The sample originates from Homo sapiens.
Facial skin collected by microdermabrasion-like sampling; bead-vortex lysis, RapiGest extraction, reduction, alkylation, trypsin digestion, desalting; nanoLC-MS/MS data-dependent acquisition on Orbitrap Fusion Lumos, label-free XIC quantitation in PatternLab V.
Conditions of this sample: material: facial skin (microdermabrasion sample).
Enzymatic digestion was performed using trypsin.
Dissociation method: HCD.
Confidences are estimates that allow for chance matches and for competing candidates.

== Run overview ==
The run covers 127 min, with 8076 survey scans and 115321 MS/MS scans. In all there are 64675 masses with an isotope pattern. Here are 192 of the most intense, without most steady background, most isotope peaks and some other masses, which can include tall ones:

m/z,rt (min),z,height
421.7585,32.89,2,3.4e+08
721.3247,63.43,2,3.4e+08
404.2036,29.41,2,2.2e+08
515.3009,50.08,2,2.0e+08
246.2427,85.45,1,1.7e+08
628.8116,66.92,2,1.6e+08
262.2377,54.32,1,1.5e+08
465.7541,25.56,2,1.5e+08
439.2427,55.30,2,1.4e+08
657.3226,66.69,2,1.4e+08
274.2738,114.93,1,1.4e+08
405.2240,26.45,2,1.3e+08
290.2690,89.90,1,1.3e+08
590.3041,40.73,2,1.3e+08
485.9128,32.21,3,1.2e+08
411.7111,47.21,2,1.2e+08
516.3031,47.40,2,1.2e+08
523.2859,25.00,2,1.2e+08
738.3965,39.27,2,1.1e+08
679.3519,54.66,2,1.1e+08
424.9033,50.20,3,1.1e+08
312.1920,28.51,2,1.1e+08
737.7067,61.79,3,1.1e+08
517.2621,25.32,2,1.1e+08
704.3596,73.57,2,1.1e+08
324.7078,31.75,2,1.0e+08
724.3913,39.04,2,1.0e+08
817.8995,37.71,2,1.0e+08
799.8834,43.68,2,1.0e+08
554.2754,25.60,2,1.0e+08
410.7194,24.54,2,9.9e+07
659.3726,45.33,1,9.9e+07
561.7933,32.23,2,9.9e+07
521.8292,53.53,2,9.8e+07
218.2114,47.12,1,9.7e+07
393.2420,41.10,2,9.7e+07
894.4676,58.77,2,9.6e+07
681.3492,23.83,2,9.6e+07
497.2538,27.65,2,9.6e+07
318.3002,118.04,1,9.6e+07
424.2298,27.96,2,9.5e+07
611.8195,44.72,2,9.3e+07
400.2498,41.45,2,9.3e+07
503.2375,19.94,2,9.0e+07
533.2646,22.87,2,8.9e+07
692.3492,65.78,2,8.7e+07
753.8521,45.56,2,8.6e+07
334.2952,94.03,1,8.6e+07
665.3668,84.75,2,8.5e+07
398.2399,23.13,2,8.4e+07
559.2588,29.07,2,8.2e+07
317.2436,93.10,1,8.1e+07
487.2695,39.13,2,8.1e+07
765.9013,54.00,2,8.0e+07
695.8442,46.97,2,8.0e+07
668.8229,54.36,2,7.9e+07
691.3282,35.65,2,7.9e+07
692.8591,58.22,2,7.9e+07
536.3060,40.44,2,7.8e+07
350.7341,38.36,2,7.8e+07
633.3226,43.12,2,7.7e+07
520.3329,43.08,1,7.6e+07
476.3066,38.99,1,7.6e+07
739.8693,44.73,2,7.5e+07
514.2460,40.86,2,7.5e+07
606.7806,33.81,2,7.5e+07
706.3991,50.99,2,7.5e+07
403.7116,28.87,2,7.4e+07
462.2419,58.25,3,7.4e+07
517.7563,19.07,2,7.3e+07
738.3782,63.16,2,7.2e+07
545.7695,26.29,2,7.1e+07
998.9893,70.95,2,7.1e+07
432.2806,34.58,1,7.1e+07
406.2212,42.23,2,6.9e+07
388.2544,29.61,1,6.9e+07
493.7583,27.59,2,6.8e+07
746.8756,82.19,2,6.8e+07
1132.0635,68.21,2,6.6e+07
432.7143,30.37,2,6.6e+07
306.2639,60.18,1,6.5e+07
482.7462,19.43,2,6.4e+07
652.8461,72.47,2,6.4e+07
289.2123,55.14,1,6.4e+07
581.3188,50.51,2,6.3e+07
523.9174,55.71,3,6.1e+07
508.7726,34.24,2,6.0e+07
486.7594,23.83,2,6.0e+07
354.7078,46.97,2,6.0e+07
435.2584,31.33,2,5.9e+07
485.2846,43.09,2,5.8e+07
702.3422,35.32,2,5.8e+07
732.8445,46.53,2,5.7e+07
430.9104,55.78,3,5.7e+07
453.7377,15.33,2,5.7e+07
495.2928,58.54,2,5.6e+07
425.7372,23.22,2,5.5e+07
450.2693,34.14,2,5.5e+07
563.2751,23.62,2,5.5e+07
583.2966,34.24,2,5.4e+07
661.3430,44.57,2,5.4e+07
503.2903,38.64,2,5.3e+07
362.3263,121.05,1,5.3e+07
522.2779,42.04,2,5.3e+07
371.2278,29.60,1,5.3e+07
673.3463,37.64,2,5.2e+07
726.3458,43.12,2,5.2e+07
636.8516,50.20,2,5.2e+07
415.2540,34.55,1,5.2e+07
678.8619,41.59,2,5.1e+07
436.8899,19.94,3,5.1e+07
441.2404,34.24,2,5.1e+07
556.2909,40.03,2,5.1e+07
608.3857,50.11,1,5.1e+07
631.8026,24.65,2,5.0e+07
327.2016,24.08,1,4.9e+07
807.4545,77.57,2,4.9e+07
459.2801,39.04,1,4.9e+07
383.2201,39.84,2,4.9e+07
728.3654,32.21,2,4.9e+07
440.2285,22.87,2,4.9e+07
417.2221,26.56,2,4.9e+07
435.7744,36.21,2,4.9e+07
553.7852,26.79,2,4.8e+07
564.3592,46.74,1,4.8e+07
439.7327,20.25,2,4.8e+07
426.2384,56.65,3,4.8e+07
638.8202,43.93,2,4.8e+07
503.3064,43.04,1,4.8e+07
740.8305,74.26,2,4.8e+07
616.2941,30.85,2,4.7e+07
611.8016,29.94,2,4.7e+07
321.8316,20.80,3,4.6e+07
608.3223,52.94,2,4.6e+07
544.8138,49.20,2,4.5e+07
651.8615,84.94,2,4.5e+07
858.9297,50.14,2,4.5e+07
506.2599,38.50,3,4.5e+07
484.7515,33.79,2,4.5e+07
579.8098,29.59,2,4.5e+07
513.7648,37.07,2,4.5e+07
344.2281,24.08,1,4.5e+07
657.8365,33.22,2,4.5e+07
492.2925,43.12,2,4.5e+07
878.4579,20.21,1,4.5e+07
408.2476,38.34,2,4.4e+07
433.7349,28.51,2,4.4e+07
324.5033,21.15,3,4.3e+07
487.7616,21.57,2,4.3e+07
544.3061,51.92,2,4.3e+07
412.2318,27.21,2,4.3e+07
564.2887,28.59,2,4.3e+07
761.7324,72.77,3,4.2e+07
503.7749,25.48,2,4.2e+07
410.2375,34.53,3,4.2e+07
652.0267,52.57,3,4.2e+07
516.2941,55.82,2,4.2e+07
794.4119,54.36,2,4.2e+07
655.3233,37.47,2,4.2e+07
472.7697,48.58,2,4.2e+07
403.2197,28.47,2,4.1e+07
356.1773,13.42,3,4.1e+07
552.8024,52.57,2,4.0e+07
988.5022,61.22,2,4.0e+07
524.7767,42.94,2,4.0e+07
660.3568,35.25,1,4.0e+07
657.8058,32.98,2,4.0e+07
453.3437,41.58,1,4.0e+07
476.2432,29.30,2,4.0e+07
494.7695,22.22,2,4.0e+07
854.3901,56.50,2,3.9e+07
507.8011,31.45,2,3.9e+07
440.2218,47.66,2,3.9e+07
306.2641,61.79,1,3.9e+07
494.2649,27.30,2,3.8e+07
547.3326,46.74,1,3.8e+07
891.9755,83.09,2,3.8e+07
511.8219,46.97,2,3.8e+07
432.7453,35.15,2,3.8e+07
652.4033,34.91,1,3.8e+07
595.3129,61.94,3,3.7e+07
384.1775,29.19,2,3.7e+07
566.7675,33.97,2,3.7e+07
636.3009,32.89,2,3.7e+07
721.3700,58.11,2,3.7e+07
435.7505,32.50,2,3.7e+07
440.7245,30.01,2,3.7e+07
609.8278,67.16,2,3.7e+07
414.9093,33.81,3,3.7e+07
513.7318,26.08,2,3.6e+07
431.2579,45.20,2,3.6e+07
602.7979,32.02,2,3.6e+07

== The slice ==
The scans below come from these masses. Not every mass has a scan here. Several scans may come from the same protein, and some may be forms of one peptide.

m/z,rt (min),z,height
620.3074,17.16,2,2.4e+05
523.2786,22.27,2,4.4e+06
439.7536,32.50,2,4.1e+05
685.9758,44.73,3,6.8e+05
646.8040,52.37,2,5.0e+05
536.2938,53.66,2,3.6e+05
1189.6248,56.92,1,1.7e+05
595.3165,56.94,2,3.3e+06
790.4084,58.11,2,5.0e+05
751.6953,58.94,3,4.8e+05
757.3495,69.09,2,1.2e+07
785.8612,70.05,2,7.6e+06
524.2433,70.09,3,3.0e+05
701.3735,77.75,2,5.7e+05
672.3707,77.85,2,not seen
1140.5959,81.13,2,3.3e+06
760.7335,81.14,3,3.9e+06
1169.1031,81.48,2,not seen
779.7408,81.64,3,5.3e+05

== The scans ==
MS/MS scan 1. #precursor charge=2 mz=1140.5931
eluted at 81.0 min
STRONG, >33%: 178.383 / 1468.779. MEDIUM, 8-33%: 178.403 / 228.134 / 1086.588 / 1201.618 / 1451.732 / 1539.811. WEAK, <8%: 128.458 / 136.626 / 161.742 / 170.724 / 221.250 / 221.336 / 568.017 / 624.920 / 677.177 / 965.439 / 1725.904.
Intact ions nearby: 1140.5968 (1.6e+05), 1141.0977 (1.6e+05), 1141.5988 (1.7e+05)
Peak identities: y9+ (1086.588), y10+ (1201.618), y13+ (1468.779), y14+ (1539.811), b2+ (228.134)
Likeliest peptide: LNVEVDAAPAVDLNQVLNETR, 0.90
From: Keratin, type I cuticular Ha3-II (KRT33B, Q14525) (or a close relative)

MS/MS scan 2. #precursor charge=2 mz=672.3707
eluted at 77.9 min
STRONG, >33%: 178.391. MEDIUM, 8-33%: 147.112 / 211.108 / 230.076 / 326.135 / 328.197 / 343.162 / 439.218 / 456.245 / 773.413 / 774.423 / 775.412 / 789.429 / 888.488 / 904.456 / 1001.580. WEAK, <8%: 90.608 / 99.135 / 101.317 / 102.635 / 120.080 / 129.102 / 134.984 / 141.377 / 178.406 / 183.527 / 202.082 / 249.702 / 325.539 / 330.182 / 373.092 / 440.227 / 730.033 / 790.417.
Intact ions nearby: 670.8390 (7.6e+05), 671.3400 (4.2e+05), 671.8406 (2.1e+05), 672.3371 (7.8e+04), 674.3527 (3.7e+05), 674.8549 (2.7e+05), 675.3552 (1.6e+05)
Peak identities: y6+ (789.429), y7+ (888.488), y8+ (1001.580), b2+ (230.076), b3+ (343.162), b4+ (456.245), a2+ (202.082), imm(F) (120.080)
Likeliest peptide: (+57.02)-DGLIVPIFQER, 0.35; else D(+57.02)GLIVPIFQER, 0.05
These differ only in where the modification sits.
From: Tissue alpha-L-fucosidase (FUCA1, P04066), if the peptide is right

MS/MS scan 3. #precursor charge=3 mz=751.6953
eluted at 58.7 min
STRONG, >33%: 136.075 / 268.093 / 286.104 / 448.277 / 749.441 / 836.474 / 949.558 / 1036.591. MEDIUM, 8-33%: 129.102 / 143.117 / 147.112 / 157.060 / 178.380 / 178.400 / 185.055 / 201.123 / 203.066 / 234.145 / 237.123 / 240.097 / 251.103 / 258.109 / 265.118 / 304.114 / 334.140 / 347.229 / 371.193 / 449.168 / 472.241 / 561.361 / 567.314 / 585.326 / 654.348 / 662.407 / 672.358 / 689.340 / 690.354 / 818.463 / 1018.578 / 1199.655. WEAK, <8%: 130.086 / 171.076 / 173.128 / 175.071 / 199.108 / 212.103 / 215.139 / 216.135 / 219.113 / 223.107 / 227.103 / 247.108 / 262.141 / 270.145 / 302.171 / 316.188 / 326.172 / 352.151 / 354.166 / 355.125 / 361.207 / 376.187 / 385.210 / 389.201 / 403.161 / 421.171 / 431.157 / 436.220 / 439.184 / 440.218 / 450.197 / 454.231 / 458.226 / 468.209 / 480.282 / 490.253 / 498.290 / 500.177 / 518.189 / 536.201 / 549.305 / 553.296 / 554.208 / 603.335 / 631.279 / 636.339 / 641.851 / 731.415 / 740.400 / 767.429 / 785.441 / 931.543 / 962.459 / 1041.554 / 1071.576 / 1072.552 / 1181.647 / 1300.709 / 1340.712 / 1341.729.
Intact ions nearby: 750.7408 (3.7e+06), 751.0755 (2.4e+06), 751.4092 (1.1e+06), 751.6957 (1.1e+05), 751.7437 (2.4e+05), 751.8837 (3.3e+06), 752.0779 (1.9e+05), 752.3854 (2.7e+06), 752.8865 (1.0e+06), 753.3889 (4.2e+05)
Peak identities: y1+ (147.112), y2+ (234.145), b2+ (258.109), b3+ (371.193), b8+ (1018.578), y1-H2O+ (129.102), y1-NH3+ (130.086), y2-H2O+ (216.135), b2-H2O+ (240.097), b3-NH3+ (354.166)
Likeliest peptide: QEILKKFMDQ(+0.98)HPEMDFSK via the M+1 peak, 0.40
From: Nuclear migration protein nudC (NUDC, Q9Y266), if the peptide is right

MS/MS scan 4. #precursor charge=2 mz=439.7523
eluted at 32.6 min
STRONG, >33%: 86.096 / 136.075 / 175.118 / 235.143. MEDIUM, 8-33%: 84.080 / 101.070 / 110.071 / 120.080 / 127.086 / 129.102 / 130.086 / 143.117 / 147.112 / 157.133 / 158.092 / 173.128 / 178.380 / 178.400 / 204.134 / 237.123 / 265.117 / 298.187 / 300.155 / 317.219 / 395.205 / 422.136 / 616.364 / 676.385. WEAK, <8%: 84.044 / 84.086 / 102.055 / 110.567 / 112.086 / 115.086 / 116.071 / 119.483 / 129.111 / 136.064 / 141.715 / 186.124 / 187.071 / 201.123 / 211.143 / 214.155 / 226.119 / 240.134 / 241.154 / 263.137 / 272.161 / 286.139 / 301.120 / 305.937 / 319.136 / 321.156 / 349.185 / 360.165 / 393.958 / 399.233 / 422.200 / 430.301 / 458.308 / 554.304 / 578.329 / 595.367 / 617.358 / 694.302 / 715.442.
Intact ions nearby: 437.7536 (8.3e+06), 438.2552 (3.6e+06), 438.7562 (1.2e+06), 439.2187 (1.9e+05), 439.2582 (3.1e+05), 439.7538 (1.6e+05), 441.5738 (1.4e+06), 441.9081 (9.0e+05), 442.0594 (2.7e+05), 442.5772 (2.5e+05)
Peak identities: y1+ (147.112), y2+ (204.134), y3+ (317.219), y4+ (430.301), y6+ (616.364), b2+ (263.137), y1-H2O+ (129.102), y1-NH3+ (130.086), y2-H2O+ (186.124), a2+ (235.143), internal-VGE (286.139), internal-GEI (300.155), imm(E-H2O) (84.044), imm(K-NH3) (84.080), imm(L/I) (86.096), imm(E) (102.055), imm(Y) (136.075)
Likeliest peptide: YVGEIIGK, 0.95
From: ATP synthase F(0) complex subunit g, mitochondrial (ATP5MG, O75964)

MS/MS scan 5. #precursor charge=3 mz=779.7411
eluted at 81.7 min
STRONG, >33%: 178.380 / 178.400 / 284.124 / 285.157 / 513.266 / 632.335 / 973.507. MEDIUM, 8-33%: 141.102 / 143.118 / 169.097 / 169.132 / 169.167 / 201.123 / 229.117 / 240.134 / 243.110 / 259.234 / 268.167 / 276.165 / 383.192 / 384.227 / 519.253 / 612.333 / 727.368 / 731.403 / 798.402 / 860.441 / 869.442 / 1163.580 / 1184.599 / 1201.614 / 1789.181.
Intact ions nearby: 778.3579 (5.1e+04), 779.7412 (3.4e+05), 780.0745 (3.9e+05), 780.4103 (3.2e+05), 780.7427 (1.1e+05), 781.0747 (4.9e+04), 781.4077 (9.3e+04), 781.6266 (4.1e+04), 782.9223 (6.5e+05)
Peak identities: y2+ (276.165), y4+ (519.253), y5+ (632.335), y6+ (731.403), y8+ (973.507), y10+ (1201.614), b2+ (285.157), b3+ (384.227), b4+ (513.266), b5+ (612.333), b6+ (727.368), b7+ (798.402), b8+ (869.442), y10-NH3+ (1184.599), a1+ (143.118), internal-AP-CO (141.102), internal-AP (169.097), internal-VE-CO (201.123), internal-VE (229.117), internal-AAP (240.134), internal-NQ (243.110), internal-PAV (268.167), internal-PAVD (383.192)
Likeliest peptide: (+57.02)-LNVEVDAAPAVDLNQVLNETR, 0.75
From: Keratin, type I cuticular Ha3-II (KRT33B, Q14525) (or a close relative), if the peptide is right

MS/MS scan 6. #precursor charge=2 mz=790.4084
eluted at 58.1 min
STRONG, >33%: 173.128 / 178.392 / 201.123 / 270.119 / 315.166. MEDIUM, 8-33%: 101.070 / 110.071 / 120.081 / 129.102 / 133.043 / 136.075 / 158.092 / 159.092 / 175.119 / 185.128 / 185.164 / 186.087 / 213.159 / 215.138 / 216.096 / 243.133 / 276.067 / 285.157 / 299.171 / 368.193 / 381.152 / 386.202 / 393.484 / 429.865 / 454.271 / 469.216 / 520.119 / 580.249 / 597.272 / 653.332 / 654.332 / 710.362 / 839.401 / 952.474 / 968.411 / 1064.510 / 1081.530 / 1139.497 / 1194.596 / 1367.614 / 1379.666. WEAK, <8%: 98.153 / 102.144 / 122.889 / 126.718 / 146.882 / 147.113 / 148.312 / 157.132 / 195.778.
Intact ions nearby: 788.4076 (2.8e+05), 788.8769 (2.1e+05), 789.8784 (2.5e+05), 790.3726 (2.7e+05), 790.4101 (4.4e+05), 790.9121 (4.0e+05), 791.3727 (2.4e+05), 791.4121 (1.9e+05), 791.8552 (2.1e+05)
Peak identities: y2+ (270.119), y4+ (469.216), y5+ (597.272), y6+ (710.362), y7+ (839.401), y8+ (952.474), y9+ (1081.530), y10+ (1194.596), y12+ (1379.666), b2+ (201.123), b3+ (315.166), b4+ (386.202), y3-NH3+ (381.152), y5-NH3+ (580.249), y9-NH3+ (1064.510), b4-H2O+ (368.193), a2+ (173.128), internal-AL-CO (157.132), internal-NA-CO (158.092), internal-AL (185.128), internal-NA (186.087), internal-LE-CO (215.138), internal-LE (243.133), internal-VNA (285.157), internal-NAL (299.171), imm(Q) (101.070), imm(H) (110.071)
Likeliest peptide: TVNALEIELQAQHN, 0.99
From: Keratin, type I cuticular Ha3-II (KRT33B, Q14525) (or a close relative)

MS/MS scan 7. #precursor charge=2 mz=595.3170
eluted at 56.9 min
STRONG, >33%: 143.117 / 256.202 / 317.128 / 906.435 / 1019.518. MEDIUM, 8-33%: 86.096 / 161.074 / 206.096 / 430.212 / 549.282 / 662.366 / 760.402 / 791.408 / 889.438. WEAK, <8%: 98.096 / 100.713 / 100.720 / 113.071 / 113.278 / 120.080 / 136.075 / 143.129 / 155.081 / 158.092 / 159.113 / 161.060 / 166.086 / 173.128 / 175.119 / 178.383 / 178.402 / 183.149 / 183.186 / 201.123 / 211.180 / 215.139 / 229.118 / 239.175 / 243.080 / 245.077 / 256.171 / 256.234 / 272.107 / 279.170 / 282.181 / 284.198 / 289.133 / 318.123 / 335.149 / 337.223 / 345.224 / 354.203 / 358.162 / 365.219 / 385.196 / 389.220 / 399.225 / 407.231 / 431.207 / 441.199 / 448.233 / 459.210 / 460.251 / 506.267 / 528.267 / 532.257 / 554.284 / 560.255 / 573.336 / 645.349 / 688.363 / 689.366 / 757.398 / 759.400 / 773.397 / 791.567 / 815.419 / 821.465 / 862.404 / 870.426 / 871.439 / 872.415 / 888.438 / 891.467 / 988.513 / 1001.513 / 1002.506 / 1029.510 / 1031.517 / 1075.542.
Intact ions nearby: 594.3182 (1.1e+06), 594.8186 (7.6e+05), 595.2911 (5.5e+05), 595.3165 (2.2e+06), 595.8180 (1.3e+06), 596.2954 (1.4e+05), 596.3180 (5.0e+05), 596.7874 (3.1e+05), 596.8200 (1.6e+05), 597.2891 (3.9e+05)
Peak identities: y1+ (175.119), y2+ (335.149), y3+ (448.233), y4+ (549.282), y5+ (662.366), y6+ (791.408), y7+ (906.435), y8+ (1019.518), b2+ (284.198), b3+ (399.225), b4+ (528.267), y1-NH3+ (158.092), y2-NH3+ (318.123), y3-NH3+ (431.207), y4-NH3+ (532.257), y6-H2O+ (773.397), y8-H2O+ (1001.513), a1+ (143.117), a2+ (256.202), internal-LD-CO (201.123), internal-LT (215.139), internal-LD (229.118), internal-DE (245.077), internal-LDE (358.162), internal-DELT (459.210), imm(L/I) (86.096)
Likeliest peptide: (+57.02)-ILDELTLC(+57.02)R, 0.85
From: Keratin, type I cuticular Ha3-II (KRT33B, Q14525) (or a close relative)

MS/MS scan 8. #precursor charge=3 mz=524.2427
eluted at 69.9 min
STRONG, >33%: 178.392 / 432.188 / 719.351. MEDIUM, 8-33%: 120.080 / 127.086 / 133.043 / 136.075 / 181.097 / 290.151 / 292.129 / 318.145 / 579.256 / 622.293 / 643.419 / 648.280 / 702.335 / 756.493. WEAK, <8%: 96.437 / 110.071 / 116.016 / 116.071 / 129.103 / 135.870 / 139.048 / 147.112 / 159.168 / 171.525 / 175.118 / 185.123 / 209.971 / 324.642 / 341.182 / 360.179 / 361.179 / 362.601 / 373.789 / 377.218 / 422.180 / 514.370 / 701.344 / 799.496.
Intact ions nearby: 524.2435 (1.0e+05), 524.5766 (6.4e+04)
Peak identities: y1+ (175.118), y3+ (422.180), y5+ (622.293), y6+ (719.351), y6++ (360.179), b2+ (318.145), b3+ (432.188), b4+ (579.256), y6-H2O+ (701.344), a1+ (127.086), a2+ (290.151), imm(F) (120.080), imm(C(cam)) (133.043), imm(Y) (136.075)
Likeliest peptide: (+57.02)-PYNFC(+57.02)LPSLSC(+57.02)R, 0.75
From: Keratin, type I cuticular Ha3-II (KRT33B, Q14525) (or a close relative), if the peptide is right

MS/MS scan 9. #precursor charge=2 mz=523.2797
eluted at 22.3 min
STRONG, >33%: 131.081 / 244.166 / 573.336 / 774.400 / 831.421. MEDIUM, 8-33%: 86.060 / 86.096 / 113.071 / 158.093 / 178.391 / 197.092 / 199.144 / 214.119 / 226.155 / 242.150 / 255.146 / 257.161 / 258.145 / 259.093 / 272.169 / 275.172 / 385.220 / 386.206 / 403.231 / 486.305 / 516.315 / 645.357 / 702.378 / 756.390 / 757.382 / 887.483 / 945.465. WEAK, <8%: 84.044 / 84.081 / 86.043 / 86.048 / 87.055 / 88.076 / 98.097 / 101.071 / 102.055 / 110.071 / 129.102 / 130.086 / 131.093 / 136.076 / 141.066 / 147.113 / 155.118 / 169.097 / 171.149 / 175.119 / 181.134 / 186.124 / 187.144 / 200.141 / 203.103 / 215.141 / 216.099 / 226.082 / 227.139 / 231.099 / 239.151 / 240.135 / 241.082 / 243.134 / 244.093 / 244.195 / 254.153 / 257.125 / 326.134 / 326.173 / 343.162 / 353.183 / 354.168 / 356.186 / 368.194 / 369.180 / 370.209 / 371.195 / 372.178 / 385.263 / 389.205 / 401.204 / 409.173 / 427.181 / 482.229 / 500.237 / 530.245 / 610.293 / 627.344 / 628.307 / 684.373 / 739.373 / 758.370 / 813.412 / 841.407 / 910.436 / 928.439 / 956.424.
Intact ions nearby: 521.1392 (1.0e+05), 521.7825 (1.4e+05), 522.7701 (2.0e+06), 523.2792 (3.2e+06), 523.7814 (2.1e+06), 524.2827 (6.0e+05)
Peak identities: y1+ (147.113), y2+ (275.172), y3+ (403.231), y4+ (516.315), y5+ (645.357), y6+ (774.400), y7+ (887.483), b3+ (401.204), b4+ (530.245), y1-H2O+ (129.102), y1-NH3+ (130.086), y2-H2O+ (257.161), y2-NH3+ (258.145), y3-H2O+ (385.220), y3-NH3+ (386.206), y5-H2O+ (627.344), y6-H2O+ (756.390), b2-H2O+ (254.153), a1+ (131.081), a2+ (244.166), internal-IE-CO (215.141), internal-EE-CO (231.099), internal-EE-H2O (241.082), internal-LQ (242.150), internal-IE (243.134), internal-QQ (257.125), internal-EE (259.093), internal-ELQ-H2O (353.183), internal-IEE-H2O (354.168), internal-LQQ (370.209), internal-ELQ (371.195), internal-IEE (372.178), internal-EELQ (500.237), imm(E-H2O) (84.044), imm(K-NH3) (84.081), imm(L/I) (86.096), imm(Q) (101.071), imm(E) (102.055)
Likeliest peptide: (+57.02)-TIEELQQK, 0.75
From: Keratin, type I cuticular Ha3-II (KRT33B, Q14525) (or a close relative), if the peptide is right

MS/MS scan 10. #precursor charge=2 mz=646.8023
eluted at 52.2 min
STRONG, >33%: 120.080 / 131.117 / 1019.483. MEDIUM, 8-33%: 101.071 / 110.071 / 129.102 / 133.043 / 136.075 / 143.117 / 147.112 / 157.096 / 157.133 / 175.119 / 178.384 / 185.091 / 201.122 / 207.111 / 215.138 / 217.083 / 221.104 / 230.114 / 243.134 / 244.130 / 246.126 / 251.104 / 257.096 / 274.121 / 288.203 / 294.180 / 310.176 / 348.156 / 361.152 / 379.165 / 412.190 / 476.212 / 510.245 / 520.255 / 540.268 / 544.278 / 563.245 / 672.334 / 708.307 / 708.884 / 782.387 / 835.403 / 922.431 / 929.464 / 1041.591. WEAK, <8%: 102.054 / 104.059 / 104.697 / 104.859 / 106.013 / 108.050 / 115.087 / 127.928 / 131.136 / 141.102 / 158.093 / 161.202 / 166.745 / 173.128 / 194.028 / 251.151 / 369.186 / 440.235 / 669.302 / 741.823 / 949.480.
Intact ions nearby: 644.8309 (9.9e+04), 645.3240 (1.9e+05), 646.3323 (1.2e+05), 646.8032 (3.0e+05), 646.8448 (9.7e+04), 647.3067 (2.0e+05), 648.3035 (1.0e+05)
Peak identities: y1+ (147.112), y2+ (294.180), y4+ (544.278), y5+ (672.334), y6+ (835.403), y7+ (922.431), y8+ (1019.483), y8++ (510.245), b2+ (274.121), y1-H2O+ (129.102), a2+ (246.126), internal-PSY (348.156), internal-PSYQ (476.212), internal-PSYQS (563.245), imm(Q) (101.071), imm(F) (120.080), imm(C(cam)) (133.043), imm(Y) (136.075)
Likeliest peptide: LC(+57.02)PSYQSYFK, 0.99
From: Keratin, type I cuticular Ha3-II (KRT33B, Q14525) (or a close relative)

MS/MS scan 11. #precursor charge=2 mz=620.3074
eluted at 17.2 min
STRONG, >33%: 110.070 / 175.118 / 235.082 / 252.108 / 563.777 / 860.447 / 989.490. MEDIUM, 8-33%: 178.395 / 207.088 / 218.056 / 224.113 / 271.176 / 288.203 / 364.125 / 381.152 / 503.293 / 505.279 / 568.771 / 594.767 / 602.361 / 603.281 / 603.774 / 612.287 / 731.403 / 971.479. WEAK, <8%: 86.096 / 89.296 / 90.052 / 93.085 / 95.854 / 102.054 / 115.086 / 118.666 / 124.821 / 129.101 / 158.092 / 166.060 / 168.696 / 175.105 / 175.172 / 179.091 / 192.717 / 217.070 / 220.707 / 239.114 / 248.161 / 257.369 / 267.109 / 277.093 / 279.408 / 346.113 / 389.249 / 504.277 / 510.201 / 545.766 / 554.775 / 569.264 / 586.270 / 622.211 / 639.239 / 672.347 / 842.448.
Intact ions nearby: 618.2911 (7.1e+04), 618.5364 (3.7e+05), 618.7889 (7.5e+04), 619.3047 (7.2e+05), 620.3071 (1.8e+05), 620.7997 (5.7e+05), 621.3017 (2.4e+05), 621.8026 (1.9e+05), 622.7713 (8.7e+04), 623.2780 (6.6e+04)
Peak identities: y1+ (175.118), y2+ (288.203), y3+ (389.249), y4+ (503.293), y5+ (602.361), y6+ (731.403), b2+ (252.108), b3+ (381.152), y1-NH3+ (158.092), y2-NH3+ (271.176), y8-NH3+ (971.479), y9-NH3++ (554.775), b2-NH3+ (235.082), b3-NH3+ (364.125), a2+ (224.113), internal-HE-CO (239.114), internal-HE (267.109), imm(L/I) (86.096), imm(E) (102.054), imm(H) (110.070)
Likeliest peptide: NHEQEVNTLR, 0.99
From: Keratin, type I cuticular Ha3-II (KRT33B, Q14525) (or a close relative)

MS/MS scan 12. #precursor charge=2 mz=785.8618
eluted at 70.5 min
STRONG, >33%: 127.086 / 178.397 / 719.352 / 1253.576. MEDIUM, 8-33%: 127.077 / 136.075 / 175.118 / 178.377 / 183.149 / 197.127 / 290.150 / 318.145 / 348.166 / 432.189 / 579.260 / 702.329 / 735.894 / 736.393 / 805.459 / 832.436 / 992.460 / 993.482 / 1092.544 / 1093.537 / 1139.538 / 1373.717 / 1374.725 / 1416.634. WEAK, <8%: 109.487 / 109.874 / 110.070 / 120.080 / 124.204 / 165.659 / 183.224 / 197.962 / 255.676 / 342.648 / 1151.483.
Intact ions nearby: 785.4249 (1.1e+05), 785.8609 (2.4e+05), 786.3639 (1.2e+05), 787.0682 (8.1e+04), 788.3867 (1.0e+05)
Peak identities: y1+ (175.118), y6+ (719.352), y7+ (832.436), y8+ (992.460), y9+ (1139.538), y10+ (1253.576), y11+ (1416.634), b2+ (318.145), b3+ (432.189), b4+ (579.260), y6-NH3+ (702.329), a1+ (127.086), a2+ (290.150), imm(F) (120.080), imm(Y) (136.075)
Likeliest peptide: (+57.02)-PYNFC(+57.02)LPSLSC(+57.02)R, 0.70
From: Keratin, type I cuticular Ha3-II (KRT33B, Q14525) (or a close relative), if the peptide is right

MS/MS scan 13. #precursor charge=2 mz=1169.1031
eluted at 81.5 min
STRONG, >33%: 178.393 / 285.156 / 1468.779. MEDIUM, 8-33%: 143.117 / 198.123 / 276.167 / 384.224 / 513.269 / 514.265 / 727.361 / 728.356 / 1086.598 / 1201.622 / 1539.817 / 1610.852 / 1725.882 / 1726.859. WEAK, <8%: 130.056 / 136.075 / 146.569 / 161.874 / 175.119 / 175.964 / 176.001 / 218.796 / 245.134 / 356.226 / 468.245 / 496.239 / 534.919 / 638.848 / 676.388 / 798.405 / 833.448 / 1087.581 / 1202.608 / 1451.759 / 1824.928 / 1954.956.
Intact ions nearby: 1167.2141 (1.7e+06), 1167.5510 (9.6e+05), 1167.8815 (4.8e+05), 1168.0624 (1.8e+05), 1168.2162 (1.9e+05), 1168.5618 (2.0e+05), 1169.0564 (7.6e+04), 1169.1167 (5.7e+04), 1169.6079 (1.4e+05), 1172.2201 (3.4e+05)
Relative to scan 1, this peptide measures about 57.02 Da heavier. Shared peaks include scan 1's y9+, y10+, y13+ and y14+. Shifted by that mass: that scan's b2+ to 285.156.
Peak identities: y1+ (175.119), y2+ (276.167), y9+ (1086.598), y10+ (1201.622), y13+ (1468.779), y14+ (1539.817), y15+ (1610.852), y16+ (1725.882), y17+ (1824.928), b2+ (285.156), b3+ (384.224), b4+ (513.269), b6+ (727.361), b7+ (798.405), y13-NH3+ (1451.759), b4-NH3+ (496.239), a1+ (143.117), a3+ (356.226)
Likeliest peptide: (+57.02)-LNVEVDAAPAVDLNQVLNETR, 0.65
From: Keratin, type I cuticular Ha3-II (KRT33B, Q14525) (or a close relative), if the peptide is right

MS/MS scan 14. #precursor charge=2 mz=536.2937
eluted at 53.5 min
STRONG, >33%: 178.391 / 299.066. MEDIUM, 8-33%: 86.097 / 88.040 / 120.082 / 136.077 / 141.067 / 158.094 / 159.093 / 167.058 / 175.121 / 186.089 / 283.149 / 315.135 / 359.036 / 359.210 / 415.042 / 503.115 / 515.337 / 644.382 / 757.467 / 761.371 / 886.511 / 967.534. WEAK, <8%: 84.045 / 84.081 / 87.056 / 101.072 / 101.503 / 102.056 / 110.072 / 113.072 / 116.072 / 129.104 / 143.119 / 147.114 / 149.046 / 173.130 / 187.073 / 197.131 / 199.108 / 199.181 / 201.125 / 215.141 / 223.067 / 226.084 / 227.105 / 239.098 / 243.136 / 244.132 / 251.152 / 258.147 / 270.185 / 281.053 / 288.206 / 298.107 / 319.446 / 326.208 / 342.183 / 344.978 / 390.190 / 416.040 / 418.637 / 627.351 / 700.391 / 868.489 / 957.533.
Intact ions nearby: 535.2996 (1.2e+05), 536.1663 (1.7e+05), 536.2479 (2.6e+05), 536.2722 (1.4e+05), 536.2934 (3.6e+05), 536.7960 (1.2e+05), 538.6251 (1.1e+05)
Peak identities: y1+ (175.121), y2+ (288.206), y4+ (515.337), y5+ (644.382), y6+ (757.467), y7+ (886.511), b2+ (186.089), b3+ (315.135), y5-NH3+ (627.351), y7-H2O+ (868.489), b3-NH3+ (298.107), a1+ (87.056), a2+ (158.094), imm(E-H2O) (84.045), imm(L/I) (86.097), imm(E) (102.056)
Likeliest peptide: NAELENLIR, 0.99
From: Keratin, type I cuticular Ha3-II (KRT33B, Q14525) (or a close relative)

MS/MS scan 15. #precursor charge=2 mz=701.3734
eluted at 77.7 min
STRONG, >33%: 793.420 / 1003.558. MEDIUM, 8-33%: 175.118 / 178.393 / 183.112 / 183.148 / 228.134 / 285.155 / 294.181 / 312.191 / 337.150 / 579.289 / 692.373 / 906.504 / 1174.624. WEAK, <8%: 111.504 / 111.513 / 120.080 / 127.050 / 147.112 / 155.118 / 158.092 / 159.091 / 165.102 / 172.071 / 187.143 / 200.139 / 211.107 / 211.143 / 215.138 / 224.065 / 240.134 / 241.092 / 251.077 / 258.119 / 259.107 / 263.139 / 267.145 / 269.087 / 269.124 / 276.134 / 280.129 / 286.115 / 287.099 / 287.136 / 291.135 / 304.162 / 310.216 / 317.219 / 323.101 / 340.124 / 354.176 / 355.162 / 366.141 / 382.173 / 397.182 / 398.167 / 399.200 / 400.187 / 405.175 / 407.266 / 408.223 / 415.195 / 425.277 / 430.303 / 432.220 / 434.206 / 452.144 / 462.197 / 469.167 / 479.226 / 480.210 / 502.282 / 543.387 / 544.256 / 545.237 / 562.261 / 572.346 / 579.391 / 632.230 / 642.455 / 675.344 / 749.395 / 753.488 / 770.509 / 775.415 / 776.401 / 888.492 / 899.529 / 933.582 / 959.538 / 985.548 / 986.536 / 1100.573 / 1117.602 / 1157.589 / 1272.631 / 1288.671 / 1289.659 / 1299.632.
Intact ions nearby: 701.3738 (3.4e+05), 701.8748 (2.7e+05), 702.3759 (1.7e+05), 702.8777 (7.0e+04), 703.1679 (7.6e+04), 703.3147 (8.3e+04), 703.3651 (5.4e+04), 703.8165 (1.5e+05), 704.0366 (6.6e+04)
Peak identities: y1+ (147.112), y3+ (317.219), y4+ (430.303), y5+ (543.387), y6+ (642.455), y7+ (770.509), y8+ (933.582), b3+ (340.124), b4+ (469.167), b5+ (632.230), y7-NH3+ (753.488), b3-NH3+ (323.101), b4-NH3+ (452.144), parent-H2O++ (692.373)
Likeliest peptide: (-17.03)-QNNEYQVLLGIK, 0.90
From: Keratin, type I cytoskeletal 23 (KRT23, Q9C075) (or a close relative)

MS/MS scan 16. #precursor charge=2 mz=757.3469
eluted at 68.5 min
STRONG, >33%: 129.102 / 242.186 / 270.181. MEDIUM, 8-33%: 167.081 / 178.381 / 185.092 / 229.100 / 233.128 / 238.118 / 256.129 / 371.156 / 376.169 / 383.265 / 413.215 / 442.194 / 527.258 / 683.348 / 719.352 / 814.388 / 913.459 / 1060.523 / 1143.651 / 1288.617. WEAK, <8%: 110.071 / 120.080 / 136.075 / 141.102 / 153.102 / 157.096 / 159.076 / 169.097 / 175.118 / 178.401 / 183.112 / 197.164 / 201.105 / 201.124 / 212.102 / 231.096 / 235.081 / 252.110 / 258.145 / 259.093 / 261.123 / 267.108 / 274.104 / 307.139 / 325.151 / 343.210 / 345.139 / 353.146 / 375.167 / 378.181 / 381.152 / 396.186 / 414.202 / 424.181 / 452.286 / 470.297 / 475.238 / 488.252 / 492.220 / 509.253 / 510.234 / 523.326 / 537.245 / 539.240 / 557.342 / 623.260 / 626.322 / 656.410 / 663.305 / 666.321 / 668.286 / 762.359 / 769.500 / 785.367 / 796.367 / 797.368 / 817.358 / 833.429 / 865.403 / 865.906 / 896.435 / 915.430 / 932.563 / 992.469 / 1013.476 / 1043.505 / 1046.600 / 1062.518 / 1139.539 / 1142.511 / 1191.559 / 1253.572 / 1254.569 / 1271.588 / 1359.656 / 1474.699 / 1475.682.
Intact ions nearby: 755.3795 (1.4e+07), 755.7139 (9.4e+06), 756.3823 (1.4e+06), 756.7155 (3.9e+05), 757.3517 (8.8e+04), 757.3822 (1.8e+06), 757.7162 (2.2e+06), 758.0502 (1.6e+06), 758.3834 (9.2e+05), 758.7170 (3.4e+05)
Peak identities: y1+ (175.118), y6+ (719.352), y8+ (992.469), y9+ (1139.539), y10+ (1253.572), b2+ (261.123), b3+ (375.167), a2+ (233.128), imm(F) (120.080), imm(Y) (136.075), y10+ iso1 (1254.569)
Likeliest peptide: PYNFC(+57.02)LPSLSC(+57.02)R, 0.90
From: Keratin, type I cuticular Ha3-II (KRT33B, Q14525) (or a close relative)

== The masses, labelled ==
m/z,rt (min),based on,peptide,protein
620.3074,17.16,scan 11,NHEQEVNTLR,KRT33B (or a close relative)
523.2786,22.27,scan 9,(+57.02)-TIEELQQK (uncertain),"KRT33B (or a close relative), if the peptide is right"
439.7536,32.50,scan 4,YVGEIIGK,ATP5MG
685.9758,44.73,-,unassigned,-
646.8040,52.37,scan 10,LC(+57.02)PSYQSYFK,KRT33B (or a close relative)
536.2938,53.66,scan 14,NAELENLIR,KRT33B (or a close relative)
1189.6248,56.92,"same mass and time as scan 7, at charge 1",(+57.02)-ILDELTLC(+57.02)R,KRT33B (or a close relative)
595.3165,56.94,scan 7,(+57.02)-ILDELTLC(+57.02)R,KRT33B (or a close relative)
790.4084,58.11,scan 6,TVNALEIELQAQHN,KRT33B (or a close relative)
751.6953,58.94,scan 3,QEILKKFMDQ(+0.98)HPEMDFSK via the M+1 peak (only a guess),"NUDC, if the peptide is right"
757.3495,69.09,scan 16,PYNFC(+57.02)LPSLSC(+57.02)R,KRT33B (or a close relative)
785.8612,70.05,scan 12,(+57.02)-PYNFC(+57.02)LPSLSC(+57.02)R (uncertain),"KRT33B (or a close relative), if the peptide is right"
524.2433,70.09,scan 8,(+57.02)-PYNFC(+57.02)LPSLSC(+57.02)R (uncertain),"KRT33B (or a close relative), if the peptide is right"
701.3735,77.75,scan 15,(-17.03)-QNNEYQVLLGIK,KRT23 (or a close relative)
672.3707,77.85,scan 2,(+57.02)-DGLIVPIFQER (only a guess),"FUCA1, if the peptide is right"
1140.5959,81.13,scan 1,LNVEVDAAPAVDLNQVLNETR,KRT33B (or a close relative)
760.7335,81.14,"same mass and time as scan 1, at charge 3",LNVEVDAAPAVDLNQVLNETR,KRT33B (or a close relative)
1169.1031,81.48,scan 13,(+57.02)-LNVEVDAAPAVDLNQVLNETR (uncertain),"KRT33B (or a close relative), if the peptide is right"
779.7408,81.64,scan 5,(+57.02)-LNVEVDAAPAVDLNQVLNETR (uncertain),"KRT33B (or a close relative), if the peptide is right"

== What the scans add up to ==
- Scans 1, 6, 7, 10, 11, 14 and 16: 7 peptides of Keratin, type I cuticular Ha3-II (KRT33B, Q14525). These scans cover residues 2-13, 81-89, 99-108, 165-173, 193-202, 209-229 and 278-291 of its 404 residues. 6 of the peptides could also come from a close relative. Scans 5, 8, 9, 12 and 13 may belong here too.